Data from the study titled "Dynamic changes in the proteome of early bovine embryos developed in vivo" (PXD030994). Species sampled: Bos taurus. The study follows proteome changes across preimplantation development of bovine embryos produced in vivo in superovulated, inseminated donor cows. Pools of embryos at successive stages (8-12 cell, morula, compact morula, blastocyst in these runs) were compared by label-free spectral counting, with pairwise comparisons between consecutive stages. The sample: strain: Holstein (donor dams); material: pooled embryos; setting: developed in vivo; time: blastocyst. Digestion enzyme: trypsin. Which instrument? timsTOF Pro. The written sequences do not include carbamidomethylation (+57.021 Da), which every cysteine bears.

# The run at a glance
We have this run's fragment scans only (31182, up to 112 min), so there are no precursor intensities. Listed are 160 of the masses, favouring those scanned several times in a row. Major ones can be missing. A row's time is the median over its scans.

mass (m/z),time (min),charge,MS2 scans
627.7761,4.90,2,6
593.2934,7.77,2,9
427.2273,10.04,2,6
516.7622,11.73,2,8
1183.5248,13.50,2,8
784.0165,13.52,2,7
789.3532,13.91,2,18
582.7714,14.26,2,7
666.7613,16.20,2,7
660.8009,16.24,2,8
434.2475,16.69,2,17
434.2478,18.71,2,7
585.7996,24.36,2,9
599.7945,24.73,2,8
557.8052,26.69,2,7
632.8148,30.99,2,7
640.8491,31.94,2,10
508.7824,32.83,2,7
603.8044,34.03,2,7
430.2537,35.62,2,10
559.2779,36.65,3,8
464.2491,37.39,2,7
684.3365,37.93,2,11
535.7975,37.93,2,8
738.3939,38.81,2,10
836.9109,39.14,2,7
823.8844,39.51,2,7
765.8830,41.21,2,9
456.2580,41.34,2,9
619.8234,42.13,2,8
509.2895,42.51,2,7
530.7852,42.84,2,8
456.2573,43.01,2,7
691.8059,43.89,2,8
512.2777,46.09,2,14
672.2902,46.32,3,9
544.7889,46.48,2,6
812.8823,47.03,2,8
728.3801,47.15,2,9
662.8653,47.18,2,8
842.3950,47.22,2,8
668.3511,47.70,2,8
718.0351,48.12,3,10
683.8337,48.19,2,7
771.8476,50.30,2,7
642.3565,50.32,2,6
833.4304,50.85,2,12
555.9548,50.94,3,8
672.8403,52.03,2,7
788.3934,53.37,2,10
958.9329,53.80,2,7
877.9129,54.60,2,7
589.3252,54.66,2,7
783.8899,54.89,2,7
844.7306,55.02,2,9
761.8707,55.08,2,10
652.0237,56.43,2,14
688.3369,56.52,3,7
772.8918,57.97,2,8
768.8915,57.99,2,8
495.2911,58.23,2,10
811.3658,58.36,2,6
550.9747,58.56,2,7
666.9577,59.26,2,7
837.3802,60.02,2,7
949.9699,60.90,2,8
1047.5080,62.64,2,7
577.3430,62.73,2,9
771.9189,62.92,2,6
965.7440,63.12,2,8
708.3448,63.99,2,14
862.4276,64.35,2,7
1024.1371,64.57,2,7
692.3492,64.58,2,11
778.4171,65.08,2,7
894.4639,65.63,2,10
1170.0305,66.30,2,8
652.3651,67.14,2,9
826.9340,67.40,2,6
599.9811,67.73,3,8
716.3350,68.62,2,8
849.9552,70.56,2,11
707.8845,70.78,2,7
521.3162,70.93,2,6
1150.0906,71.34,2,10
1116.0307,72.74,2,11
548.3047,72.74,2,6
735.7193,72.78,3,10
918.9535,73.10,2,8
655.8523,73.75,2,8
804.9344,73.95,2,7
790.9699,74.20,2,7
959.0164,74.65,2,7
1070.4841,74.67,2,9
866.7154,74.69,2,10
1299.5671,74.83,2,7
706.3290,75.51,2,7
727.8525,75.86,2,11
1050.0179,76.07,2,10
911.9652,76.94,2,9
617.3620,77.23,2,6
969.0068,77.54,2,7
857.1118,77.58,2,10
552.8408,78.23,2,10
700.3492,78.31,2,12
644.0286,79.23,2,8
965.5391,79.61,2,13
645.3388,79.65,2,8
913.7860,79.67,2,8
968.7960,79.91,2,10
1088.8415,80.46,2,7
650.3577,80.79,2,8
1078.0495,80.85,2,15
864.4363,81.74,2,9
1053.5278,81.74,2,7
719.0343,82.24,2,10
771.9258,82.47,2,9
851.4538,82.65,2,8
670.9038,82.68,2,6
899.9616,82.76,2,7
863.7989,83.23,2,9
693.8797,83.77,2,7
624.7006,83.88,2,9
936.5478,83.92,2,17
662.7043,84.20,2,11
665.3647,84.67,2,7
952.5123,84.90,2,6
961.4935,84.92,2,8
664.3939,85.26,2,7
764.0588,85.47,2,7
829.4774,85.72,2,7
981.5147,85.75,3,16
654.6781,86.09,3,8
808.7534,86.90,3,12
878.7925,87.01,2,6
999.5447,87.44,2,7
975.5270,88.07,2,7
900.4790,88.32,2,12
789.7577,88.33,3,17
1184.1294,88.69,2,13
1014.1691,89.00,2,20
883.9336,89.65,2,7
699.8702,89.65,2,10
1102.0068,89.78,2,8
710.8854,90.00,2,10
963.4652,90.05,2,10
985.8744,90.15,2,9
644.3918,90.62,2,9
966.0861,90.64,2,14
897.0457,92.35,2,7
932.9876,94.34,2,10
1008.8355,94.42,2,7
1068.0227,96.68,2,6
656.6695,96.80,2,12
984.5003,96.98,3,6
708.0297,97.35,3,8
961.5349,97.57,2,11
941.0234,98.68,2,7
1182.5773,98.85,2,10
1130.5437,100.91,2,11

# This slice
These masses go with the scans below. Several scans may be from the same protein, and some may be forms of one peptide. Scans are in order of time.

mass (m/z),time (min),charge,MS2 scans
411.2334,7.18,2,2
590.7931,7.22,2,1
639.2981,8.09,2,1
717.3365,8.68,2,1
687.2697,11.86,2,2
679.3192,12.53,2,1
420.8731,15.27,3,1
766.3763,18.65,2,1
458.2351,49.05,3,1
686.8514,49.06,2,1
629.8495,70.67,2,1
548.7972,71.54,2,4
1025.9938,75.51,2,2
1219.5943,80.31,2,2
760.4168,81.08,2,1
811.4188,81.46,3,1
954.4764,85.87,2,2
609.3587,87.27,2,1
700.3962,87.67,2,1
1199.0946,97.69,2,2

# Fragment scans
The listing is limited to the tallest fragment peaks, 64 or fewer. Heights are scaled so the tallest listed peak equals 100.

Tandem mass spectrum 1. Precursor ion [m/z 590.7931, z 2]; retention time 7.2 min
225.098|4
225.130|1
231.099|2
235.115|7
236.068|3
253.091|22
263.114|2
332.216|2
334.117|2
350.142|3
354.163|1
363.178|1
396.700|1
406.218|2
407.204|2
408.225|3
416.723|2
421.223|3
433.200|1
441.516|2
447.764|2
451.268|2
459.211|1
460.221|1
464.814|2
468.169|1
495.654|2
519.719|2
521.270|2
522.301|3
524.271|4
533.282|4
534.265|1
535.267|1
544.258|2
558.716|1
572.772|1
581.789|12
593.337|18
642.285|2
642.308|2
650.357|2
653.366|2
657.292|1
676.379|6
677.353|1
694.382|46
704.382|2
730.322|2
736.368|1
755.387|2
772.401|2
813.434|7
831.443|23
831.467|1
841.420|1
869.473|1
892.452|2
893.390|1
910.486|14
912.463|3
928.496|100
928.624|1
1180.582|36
Fragment ions: 451.268 y_3; 522.301 y_4; 593.337 y_5; 694.382 y_6; 831.443 y_7; 928.496 y_8; 533.282 y_9++; 253.091 b_2; 350.142 b_3; 730.322 b_7; 893.390 b_8; 676.379 y_6-H2O; 677.353 y_6-NH3; 813.434 y_7-H2O; 910.486 y_8-H2O; 524.271 y_9-H2O++; 225.098 a_2; 581.789 precursor-H2O++; 1180.582 precursor; 235.115 internal-HP; 407.204 internal-PHTA
Proposed sequence: DHPHTAAYLR (high)
Protein: Putative peptidyl-tRNA hydrolase PTRHD1 (PTRHD1, Q3SZ85)

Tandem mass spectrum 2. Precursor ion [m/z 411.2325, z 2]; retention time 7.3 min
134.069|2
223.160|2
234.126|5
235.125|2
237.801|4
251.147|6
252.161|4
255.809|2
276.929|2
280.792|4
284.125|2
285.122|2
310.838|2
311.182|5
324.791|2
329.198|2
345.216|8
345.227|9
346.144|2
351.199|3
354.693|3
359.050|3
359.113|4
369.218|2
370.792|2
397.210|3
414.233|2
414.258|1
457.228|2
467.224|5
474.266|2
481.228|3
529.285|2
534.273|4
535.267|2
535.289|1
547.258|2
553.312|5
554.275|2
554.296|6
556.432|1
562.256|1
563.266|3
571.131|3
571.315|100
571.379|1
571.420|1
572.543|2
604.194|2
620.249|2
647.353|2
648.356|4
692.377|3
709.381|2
Fragment ions: 345.227 y_3; 474.266 y_4; 571.315 y_5; 354.693 y_6++; 251.147 b_2; 534.273 b_5; 647.353 b_6; 553.312 y_5-H2O; 554.296 y_5-NH3; 223.160 a_2; 284.125 internal-PEG; 397.210 internal-PEGL
Proposed sequence: LHPEGLR (high)
Protein: Protein transport protein Sec24A (SEC24A, A6QNT8) (or a close relative)

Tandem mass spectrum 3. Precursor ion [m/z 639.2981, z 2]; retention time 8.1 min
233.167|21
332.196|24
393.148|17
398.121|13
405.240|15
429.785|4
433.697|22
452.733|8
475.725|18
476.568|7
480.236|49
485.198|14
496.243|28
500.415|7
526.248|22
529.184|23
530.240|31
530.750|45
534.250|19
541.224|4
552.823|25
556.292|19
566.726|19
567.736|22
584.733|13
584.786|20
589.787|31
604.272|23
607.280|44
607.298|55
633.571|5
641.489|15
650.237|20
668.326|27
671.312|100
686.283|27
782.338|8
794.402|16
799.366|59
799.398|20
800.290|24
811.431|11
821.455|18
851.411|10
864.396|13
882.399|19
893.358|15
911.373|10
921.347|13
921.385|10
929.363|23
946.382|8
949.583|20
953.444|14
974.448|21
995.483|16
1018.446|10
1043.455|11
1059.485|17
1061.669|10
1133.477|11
Fragment ions: 534.250 y_5; 671.312 y_6; 799.366 y_7; 1059.485 y_9; 332.196 b_3; 782.338 y_7-NH3; 882.399 y_8-CH4SO; 995.483 y_9-CH4SO; 953.444 b_9-CH4SO; 607.298 precursor-CH4SO++
Proposed sequence: AFLM(ox)QHDSANK (high)
Protein: Lon protease homolog, mitochondrial (LONP1, Q59HJ6)

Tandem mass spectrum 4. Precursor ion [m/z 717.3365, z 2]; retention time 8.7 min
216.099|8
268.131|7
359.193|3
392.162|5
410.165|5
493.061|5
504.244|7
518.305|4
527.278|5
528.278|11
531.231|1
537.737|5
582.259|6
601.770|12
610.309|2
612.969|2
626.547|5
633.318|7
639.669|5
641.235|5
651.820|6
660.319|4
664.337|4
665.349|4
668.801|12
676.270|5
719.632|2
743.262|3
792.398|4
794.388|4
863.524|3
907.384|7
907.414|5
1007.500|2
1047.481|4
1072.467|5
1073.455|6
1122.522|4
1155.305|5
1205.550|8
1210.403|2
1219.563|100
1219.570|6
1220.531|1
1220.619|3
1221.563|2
Fragment ions: 359.193 y_3; 527.278 y_5; 664.337 y_6; 792.398 y_7; 1007.500 y_9; 504.244 y_9++; 1122.522 y_10; 1219.570 y_11; 907.384 b_8; 601.770 y_11-NH3++
Proposed sequence: DVPDSQQHPAPDK (high)
Protein: Bromodomain-containing protein 2 (BRD4, E1BNS3)

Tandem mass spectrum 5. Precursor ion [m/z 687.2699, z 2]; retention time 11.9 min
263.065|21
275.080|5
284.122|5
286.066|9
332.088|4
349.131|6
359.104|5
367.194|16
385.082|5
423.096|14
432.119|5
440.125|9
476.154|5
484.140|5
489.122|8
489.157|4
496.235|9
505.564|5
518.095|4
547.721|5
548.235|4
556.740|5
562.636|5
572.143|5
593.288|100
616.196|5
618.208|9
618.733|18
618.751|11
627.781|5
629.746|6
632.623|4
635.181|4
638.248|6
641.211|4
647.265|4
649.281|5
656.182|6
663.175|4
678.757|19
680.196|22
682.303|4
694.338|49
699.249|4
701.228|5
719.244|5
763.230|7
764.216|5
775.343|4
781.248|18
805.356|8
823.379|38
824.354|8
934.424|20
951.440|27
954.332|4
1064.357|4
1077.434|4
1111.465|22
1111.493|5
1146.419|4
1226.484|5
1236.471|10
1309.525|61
Fragment ions: 367.194 y_3; 496.235 y_4; 593.288 y_5; 694.338 y_6; 823.379 y_7; 951.440 y_8; 1111.465 y_9; 1226.484 y_10; 263.065 b_2; 423.096 b_3; 680.196 b_5; 781.248 b_6; 1064.357 b_9; 805.356 y_7-H2O; 934.424 y_8-NH3; 547.721 y_9-NH3++; 616.196 b_5-CH4SO; 663.175 b_5-NH3; 763.230 b_6-H2O; 764.216 b_6-NH3; 678.757 precursor-NH3++; 284.122 internal-PEG
Proposed sequence: M(ox)DCQETPEGYK (high)
Protein: Filamin B (FLNB, E1BKX7)

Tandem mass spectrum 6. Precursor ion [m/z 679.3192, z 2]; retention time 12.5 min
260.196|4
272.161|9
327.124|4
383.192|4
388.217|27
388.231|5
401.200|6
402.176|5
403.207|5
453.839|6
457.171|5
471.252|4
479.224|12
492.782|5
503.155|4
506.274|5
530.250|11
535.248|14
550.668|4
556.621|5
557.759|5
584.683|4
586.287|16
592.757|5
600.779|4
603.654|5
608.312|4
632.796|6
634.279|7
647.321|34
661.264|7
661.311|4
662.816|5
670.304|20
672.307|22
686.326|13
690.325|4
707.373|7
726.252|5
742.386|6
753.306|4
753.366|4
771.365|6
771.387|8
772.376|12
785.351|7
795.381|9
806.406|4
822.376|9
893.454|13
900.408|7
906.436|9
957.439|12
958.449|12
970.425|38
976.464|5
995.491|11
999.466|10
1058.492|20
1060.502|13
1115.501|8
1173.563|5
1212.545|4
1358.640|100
Fragment ions: 388.217 y_4; 535.248 y_5; 672.307 y_6; 771.387 y_7; 900.408 y_8; 957.439 y_9; 479.224 y_9++; 1058.492 y_10; 586.287 y_11++; 401.200 b_4; 686.326 b_7; 970.425 b_9; 471.252 y_5-CH4SO; 608.312 y_6-CH4SO; 753.366 y_7-H2O; 383.192 b_4-H2O; 272.161 a_3; 647.321 precursor-CH4SO++; 958.449 y_9 isotope
Proposed sequence: GEITGEVHM(ox)PSGK (high)
Protein: Filamin B (FLNB, E1BKX7)

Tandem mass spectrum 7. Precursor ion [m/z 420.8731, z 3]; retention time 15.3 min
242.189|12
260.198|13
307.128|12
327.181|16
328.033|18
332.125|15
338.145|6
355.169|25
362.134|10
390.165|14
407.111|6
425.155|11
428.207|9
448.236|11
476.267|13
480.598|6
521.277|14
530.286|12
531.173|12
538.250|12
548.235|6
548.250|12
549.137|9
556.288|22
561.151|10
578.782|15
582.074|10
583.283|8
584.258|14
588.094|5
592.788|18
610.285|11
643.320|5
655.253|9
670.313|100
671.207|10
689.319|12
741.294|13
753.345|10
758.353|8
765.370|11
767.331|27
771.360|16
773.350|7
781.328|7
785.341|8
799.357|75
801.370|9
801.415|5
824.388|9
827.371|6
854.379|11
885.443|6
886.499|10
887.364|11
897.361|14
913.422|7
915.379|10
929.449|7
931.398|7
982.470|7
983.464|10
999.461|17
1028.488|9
Fragment ions: -
Proposed sequence: unidentified

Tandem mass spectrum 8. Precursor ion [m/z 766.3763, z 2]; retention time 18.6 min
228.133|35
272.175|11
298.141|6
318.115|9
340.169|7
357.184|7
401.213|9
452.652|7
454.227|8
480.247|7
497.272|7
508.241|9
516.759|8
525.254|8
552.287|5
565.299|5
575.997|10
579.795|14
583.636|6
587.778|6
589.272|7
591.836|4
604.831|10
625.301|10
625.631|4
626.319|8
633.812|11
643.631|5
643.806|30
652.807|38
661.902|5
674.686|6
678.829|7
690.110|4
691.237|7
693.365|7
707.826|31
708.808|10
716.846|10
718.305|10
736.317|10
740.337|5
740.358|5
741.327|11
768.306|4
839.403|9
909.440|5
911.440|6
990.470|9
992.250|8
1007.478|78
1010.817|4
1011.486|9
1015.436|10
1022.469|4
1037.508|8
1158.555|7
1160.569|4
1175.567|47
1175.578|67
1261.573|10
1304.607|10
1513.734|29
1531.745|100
Fragment ions: 272.175 y_2; 401.213 y_3; 625.301 y_5; 740.337 y_6; 839.403 y_7; 1007.478 y_9; 1175.578 y_11; 1304.607 y_12; 652.807 y_12++; 716.846 y_13++; 228.133 b_2; 454.227 b_4; 693.365 b_7; 990.470 y_9-NH3; 1158.555 y_11-NH3; 643.806 y_12-H2O++; 707.826 y_13-H2O++; 508.241 b_5-NH3; 1531.745 precursor; 298.141 internal-EPA
Proposed sequence: VQEPAPAVDSHEPR (high)
Protein: Jupiter microtubule associated homolog 2 (JPT2, A0A3Q1N1K0)

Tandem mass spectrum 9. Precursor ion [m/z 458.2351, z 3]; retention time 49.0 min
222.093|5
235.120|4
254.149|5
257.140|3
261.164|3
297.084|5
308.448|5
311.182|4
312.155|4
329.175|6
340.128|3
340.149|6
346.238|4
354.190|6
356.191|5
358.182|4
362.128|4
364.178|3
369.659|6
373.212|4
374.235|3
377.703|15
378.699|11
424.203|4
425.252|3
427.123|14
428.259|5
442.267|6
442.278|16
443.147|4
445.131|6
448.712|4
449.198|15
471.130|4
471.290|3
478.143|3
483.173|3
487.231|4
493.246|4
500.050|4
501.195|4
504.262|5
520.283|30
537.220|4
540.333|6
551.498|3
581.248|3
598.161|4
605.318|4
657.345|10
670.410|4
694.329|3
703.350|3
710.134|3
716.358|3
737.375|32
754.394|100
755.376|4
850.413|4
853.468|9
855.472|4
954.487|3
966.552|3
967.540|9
Fragment ions: 520.283 y_4; 657.345 y_5; 329.175 y_5++; 754.394 y_6; 377.703 y_6++; 853.468 y_7; 966.552 y_8; 605.318 y_11++; 716.358 b_7; 356.191 y_3-NH3; 737.375 y_6-NH3; 235.120 internal-PH
Proposed sequence: YGGELVPHFPTR (high)
Protein: Filamin B (FLNB, E1BKX7)

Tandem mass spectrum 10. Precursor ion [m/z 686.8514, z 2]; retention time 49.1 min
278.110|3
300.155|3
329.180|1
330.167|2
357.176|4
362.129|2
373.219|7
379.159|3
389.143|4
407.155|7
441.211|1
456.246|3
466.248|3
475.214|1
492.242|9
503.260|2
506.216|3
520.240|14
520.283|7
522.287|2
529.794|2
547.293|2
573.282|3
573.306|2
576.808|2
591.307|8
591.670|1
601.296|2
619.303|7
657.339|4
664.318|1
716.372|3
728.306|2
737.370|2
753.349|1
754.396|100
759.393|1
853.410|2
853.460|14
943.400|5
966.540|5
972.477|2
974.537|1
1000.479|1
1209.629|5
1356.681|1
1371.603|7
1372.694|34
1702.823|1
Same neutral mass as scan 9, at another charge and at about the same time. Recurring here: scan 9's b_7, y_4, y_5, y_6, y_7 and y_8.
Fragment ions: 373.219 y_3; 520.283 y_4; 657.339 y_5; 754.396 y_6; 853.460 y_7; 966.540 y_8; 576.808 y_10++; 1209.629 y_11; 278.110 b_3; 407.155 b_4; 520.240 b_5; 619.303 b_6; 716.372 b_7; 853.410 b_8; 1000.479 b_9; 503.260 y_4-NH3; 737.370 y_6-NH3; 389.143 b_4-H2O; 601.296 b_6-H2O; 379.159 a_4; 492.242 a_5; 591.307 a_6; 1372.694 precursor; 300.155 internal-GEL; 357.176 internal-GGEL
Proposed sequence: YGGELVPHFPTR (high)
Protein: Filamin B (FLNB, E1BKX7)

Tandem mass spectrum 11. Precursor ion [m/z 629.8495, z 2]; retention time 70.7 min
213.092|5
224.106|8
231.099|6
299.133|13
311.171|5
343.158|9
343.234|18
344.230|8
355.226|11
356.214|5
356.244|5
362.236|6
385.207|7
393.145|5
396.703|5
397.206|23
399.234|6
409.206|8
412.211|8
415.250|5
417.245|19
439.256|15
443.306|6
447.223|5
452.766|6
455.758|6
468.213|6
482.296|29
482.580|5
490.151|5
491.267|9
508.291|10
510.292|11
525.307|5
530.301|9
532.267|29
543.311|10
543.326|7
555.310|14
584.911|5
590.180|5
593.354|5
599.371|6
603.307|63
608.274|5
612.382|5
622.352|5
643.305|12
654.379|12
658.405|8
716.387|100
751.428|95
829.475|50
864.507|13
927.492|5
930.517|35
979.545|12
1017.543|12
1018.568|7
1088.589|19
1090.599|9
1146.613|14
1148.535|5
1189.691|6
Fragment ions: 417.245 y_3; 532.267 y_4; 603.307 y_5; 716.387 y_6; 829.475 y_7; 415.250 y_7++; 930.517 y_8; 1017.543 y_9; 1088.589 y_10; 543.311 b_6; 399.234 y_3-H2O; 311.171 b_4-H2O; 525.307 b_6-H2O
Proposed sequence: IGASTLLADIER (high)
Protein: Deoxyribose-phosphate aldolase (DERA, Q3T0V9)

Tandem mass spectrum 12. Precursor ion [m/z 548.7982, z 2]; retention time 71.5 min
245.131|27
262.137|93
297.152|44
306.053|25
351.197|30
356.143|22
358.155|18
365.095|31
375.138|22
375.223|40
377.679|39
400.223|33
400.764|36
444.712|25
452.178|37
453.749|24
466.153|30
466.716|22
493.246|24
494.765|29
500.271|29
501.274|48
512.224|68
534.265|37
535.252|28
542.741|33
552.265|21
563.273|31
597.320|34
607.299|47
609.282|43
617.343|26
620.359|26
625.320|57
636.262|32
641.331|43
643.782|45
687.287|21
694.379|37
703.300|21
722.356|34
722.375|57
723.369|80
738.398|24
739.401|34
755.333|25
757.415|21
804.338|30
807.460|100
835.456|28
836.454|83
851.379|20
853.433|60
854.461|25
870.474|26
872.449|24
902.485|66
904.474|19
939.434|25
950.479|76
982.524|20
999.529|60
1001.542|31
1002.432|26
Fragment ions: -
Proposed sequence: no confident match

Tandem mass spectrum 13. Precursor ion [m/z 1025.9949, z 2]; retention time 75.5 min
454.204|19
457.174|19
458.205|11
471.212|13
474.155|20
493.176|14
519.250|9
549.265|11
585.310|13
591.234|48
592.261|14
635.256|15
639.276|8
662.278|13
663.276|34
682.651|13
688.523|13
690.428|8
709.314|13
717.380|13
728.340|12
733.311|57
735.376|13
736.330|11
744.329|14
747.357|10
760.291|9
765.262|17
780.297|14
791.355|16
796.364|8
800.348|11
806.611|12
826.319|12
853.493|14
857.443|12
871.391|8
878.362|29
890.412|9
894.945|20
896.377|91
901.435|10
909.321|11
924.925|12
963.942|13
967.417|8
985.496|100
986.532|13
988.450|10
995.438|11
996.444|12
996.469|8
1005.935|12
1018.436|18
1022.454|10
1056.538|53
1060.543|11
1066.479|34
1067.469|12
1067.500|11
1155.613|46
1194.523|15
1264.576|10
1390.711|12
Fragment ions: 985.496 y_9; 1056.538 y_10; 1155.613 y_11; 894.945 y_18++; 591.234 b_6; 662.278 b_7; 733.311 b_8; 896.377 b_9; 995.438 b_10; 1066.479 b_11; 1264.576 b_13; 857.443 y_17-H2O++; 474.155 b_5-H2O; 878.362 b_9-H2O; 996.444 b_10 isotope
Proposed sequence: DFGGDVAAYVAPTNDLNGVR (fairly high)
Protein: Clustered mitochondria protein homolog (CLUH, A0A3Q1LJJ5)

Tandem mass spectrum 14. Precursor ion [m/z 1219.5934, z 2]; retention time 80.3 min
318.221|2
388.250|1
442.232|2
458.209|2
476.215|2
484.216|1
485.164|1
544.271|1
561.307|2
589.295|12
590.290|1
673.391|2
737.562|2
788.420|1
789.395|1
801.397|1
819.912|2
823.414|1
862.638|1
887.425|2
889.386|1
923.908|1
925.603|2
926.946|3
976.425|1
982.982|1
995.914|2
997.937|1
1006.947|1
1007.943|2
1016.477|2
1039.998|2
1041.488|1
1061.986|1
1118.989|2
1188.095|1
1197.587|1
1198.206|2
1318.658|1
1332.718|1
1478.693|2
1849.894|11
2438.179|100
Fragment ions: 388.250 y_4; 673.391 y_7; 788.420 y_8; 819.912 y_16++; 1849.894 y_18; 476.215 b_5; 589.295 b_6; 887.425 b_9; 1478.693 b_14; 458.209 b_5-H2O; 2438.179 precursor
Proposed sequence: FGGVDIPNSPFTVM(ox)ATDGEVAAVK (fairly high)
Protein: Filamin B (FLNB, E1BKX7)

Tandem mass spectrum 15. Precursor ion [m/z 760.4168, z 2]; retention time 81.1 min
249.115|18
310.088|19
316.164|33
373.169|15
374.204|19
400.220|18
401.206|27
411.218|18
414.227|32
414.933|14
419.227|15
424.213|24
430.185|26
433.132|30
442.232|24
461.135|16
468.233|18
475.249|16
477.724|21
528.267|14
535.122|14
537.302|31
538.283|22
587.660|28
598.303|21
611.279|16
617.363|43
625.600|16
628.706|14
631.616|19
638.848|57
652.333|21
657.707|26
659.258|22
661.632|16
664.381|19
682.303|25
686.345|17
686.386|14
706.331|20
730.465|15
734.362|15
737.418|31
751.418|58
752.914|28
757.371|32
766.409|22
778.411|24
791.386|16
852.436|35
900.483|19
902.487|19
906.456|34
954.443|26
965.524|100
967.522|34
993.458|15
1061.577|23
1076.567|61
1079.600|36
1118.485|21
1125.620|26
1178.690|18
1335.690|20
Fragment ions: 537.302 y_4; 737.418 y_6; 852.436 y_7; 965.524 y_8; 442.232 b_4; 1061.577 y_9-NH3; 424.213 b_4-H2O; 538.283 b_5-NH3; 766.409 b_7-NH3; 751.418 precursor-H2O++
Proposed sequence: QDVVILDSLNYIK (fairly high)
Protein: Protein KTI12 homolog (KTI12, Q148I5)

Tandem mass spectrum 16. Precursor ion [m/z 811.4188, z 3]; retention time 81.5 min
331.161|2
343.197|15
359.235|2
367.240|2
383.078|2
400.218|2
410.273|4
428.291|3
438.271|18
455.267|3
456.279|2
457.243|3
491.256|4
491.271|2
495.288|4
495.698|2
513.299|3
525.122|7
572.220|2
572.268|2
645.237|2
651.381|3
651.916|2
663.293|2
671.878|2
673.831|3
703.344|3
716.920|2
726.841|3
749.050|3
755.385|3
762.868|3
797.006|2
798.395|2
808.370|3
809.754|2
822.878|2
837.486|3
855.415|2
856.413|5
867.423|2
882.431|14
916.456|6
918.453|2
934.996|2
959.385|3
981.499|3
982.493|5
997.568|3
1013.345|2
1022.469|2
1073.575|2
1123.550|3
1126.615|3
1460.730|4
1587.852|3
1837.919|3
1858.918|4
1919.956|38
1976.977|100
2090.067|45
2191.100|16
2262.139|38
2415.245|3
Fragment ions: 457.243 y_3; 916.456 y_7; 726.841 y_12++; 855.415 y_15++; 1919.956 y_17; 1976.977 y_18; 2090.067 y_19; 2191.100 y_20; 2262.139 y_21; 343.197 b_4; 456.279 b_5; 513.299 b_6; 438.271 b_5-H2O; 495.288 b_6-H2O
Proposed sequence: AVATLGPISVAVDAHNPSFQFYK (fairly high)
Protein: Cathepsin L (CTSL, A0A3S5ZPJ8)

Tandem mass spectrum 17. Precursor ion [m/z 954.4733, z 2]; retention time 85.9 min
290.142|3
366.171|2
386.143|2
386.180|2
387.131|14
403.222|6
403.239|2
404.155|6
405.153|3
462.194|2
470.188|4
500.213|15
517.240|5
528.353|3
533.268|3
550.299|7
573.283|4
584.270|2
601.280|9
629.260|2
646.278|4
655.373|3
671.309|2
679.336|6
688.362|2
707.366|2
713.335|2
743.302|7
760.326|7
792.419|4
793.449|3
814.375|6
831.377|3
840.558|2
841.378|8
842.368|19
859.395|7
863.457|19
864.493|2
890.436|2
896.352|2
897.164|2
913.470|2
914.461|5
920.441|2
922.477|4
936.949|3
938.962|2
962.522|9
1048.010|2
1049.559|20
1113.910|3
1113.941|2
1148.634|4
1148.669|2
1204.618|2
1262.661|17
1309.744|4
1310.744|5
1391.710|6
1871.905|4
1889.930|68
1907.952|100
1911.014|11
Fragment ions: 290.142 y_2; 403.222 y_3; 550.299 y_4; 679.336 y_5; 792.419 y_6; 863.457 y_7; 962.522 y_8; 1049.559 y_9; 1148.634 y_10; 1262.661 y_11; 1391.710 y_12; 890.436 y_15++; 404.155 b_3; 517.240 b_4; 646.278 b_5; 760.326 b_6; 859.395 b_7; 533.268 y_4-NH3; 386.143 b_3-H2O; 387.131 b_3-NH3; 500.213 b_4-NH3; 629.260 b_5-NH3; 743.302 b_6-NH3; 841.378 b_7-H2O; 842.368 b_7-NH3; 922.477 precursor-CH4SO++
Proposed sequence: QM(ox)QLENVSVALEFLDR (high)
Protein: Filamin B (FLNB, E1BKX7)

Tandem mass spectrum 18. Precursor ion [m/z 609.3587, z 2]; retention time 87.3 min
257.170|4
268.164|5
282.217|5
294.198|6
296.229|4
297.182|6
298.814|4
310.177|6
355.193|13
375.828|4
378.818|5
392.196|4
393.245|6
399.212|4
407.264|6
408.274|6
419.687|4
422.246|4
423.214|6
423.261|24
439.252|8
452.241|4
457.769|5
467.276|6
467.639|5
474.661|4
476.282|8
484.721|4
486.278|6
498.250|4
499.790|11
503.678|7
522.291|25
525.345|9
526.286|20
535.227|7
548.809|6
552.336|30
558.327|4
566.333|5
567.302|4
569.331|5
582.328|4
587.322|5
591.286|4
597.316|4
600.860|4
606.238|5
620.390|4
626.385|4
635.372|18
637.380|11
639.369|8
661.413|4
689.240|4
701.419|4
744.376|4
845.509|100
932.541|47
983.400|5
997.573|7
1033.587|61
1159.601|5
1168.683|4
Fragment ions: 407.264 y_3; 522.291 y_4; 635.372 y_5; 845.509 y_7; 423.261 y_7++; 932.541 y_8; 1033.587 y_9; 457.769 y_8-H2O++; 268.164 b_3-H2O; 355.193 b_4-H2O; 439.252 internal-PLID; 552.336 internal-PLIDL
Proposed sequence: ALTSPLIDLFK (high)
Protein: BAR/IMD domain-containing adapter protein 2-like 1 (BAIAP2L1, F1MXR0)

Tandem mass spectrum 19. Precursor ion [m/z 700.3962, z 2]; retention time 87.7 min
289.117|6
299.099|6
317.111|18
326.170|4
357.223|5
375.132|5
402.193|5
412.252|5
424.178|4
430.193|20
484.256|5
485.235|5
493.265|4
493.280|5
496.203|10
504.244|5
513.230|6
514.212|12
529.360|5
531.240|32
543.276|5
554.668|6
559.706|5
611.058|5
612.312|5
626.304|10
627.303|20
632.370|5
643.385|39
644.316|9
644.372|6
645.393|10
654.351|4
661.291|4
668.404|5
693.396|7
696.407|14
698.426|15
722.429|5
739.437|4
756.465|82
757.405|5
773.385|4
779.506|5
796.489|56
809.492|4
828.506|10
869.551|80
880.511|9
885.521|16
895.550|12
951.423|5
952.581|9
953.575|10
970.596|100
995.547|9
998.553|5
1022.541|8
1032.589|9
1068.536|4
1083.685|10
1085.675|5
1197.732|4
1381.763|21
Fragment ions: 643.385 y_5; 756.465 y_6; 869.551 y_7; 970.596 y_8; 1083.685 y_9; 1197.732 y_10; 317.111 b_3; 430.193 b_4; 531.240 b_5; 644.316 b_6; 757.405 b_7; 739.437 y_6-NH3; 952.581 y_8-H2O; 953.575 y_8-NH3; 299.099 b_3-H2O; 513.230 b_5-H2O; 514.212 b_5-NH3; 626.304 b_6-H2O; 627.303 b_6-NH3; 289.117 a_3; 402.193 a_4
Proposed sequence: DSNLTLLNQLLR (high)
Protein: Large ribosomal subunit protein bL17m (MRPL17, Q3T0L3)

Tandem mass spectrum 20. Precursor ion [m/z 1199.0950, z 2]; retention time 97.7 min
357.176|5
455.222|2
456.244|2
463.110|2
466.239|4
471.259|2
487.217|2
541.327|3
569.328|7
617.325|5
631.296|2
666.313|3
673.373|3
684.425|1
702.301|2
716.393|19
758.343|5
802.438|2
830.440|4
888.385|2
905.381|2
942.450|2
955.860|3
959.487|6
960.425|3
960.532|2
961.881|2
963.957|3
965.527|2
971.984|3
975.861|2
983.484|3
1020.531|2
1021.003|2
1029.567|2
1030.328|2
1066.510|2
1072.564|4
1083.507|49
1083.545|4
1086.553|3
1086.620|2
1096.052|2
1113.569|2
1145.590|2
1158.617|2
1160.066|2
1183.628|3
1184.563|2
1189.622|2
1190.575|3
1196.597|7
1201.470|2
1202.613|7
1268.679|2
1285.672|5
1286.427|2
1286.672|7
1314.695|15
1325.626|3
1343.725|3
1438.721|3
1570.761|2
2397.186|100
Fragment ions: 466.239 y_4; 758.343 y_6; 1083.507 y_9; 1196.597 y_10; 1325.626 y_11; 1438.721 y_12; 1021.003 y_17++; 357.176 b_4; 456.244 b_5; 569.328 b_6; 716.393 b_7; 830.440 b_8; 959.487 b_9; 1072.564 b_10; 1314.695 b_12; 942.450 b_9-NH3; 1184.563 b_11-NH3; 1190.575 precursor-NH3++; 2397.186 precursor
Proposed sequence: AGVEVLFNELEIPVEEYSFGR (high)
Protein: Myosin IB (MYO1B, A0ABI0NT79)

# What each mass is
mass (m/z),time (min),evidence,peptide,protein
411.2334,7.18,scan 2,LHPEGLR,SEC24A (or a close relative)
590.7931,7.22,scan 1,DHPHTAAYLR,PTRHD1
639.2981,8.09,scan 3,AFLM(ox)QHDSANK,LONP1
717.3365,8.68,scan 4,DVPDSQQHPAPDK,BRD4
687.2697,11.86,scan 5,M(ox)DCQETPEGYK,FLNB
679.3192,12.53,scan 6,GEITGEVHM(ox)PSGK,FLNB
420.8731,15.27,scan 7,no label,-
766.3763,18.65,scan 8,VQEPAPAVDSHEPR,JPT2
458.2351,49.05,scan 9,YGGELVPHFPTR,FLNB
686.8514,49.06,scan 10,YGGELVPHFPTR,FLNB
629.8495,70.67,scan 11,IGASTLLADIER,DERA
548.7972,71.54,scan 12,no label,-
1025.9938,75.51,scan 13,DFGGDVAAYVAPTNDLNGVR,CLUH
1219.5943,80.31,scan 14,FGGVDIPNSPFTVM(ox)ATDGEVAAVK,FLNB
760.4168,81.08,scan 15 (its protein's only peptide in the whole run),QDVVILDSLNYIK,KTI12 (rests on one peptide)
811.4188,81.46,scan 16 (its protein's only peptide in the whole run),AVATLGPISVAVDAHNPSFQFYK,CTSL (rests on one peptide)
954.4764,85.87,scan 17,QM(ox)QLENVSVALEFLDR,FLNB
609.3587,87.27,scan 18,ALTSPLIDLFK,BAIAP2L1
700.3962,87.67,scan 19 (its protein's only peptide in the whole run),DSNLTLLNQLLR,MRPL17 (rests on one peptide)
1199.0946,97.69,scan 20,AGVEVLFNELEIPVEEYSFGR,MYO1B

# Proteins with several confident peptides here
- Scans 5, 6, 9, 10, 14 and 17: 5 peptides of Filamin B (FLNB, E1BKX7). These scans cover residues 74-89, 1208-1219, 1721-1744, 1789-1801 and 2460-2470 of its 2633 residues.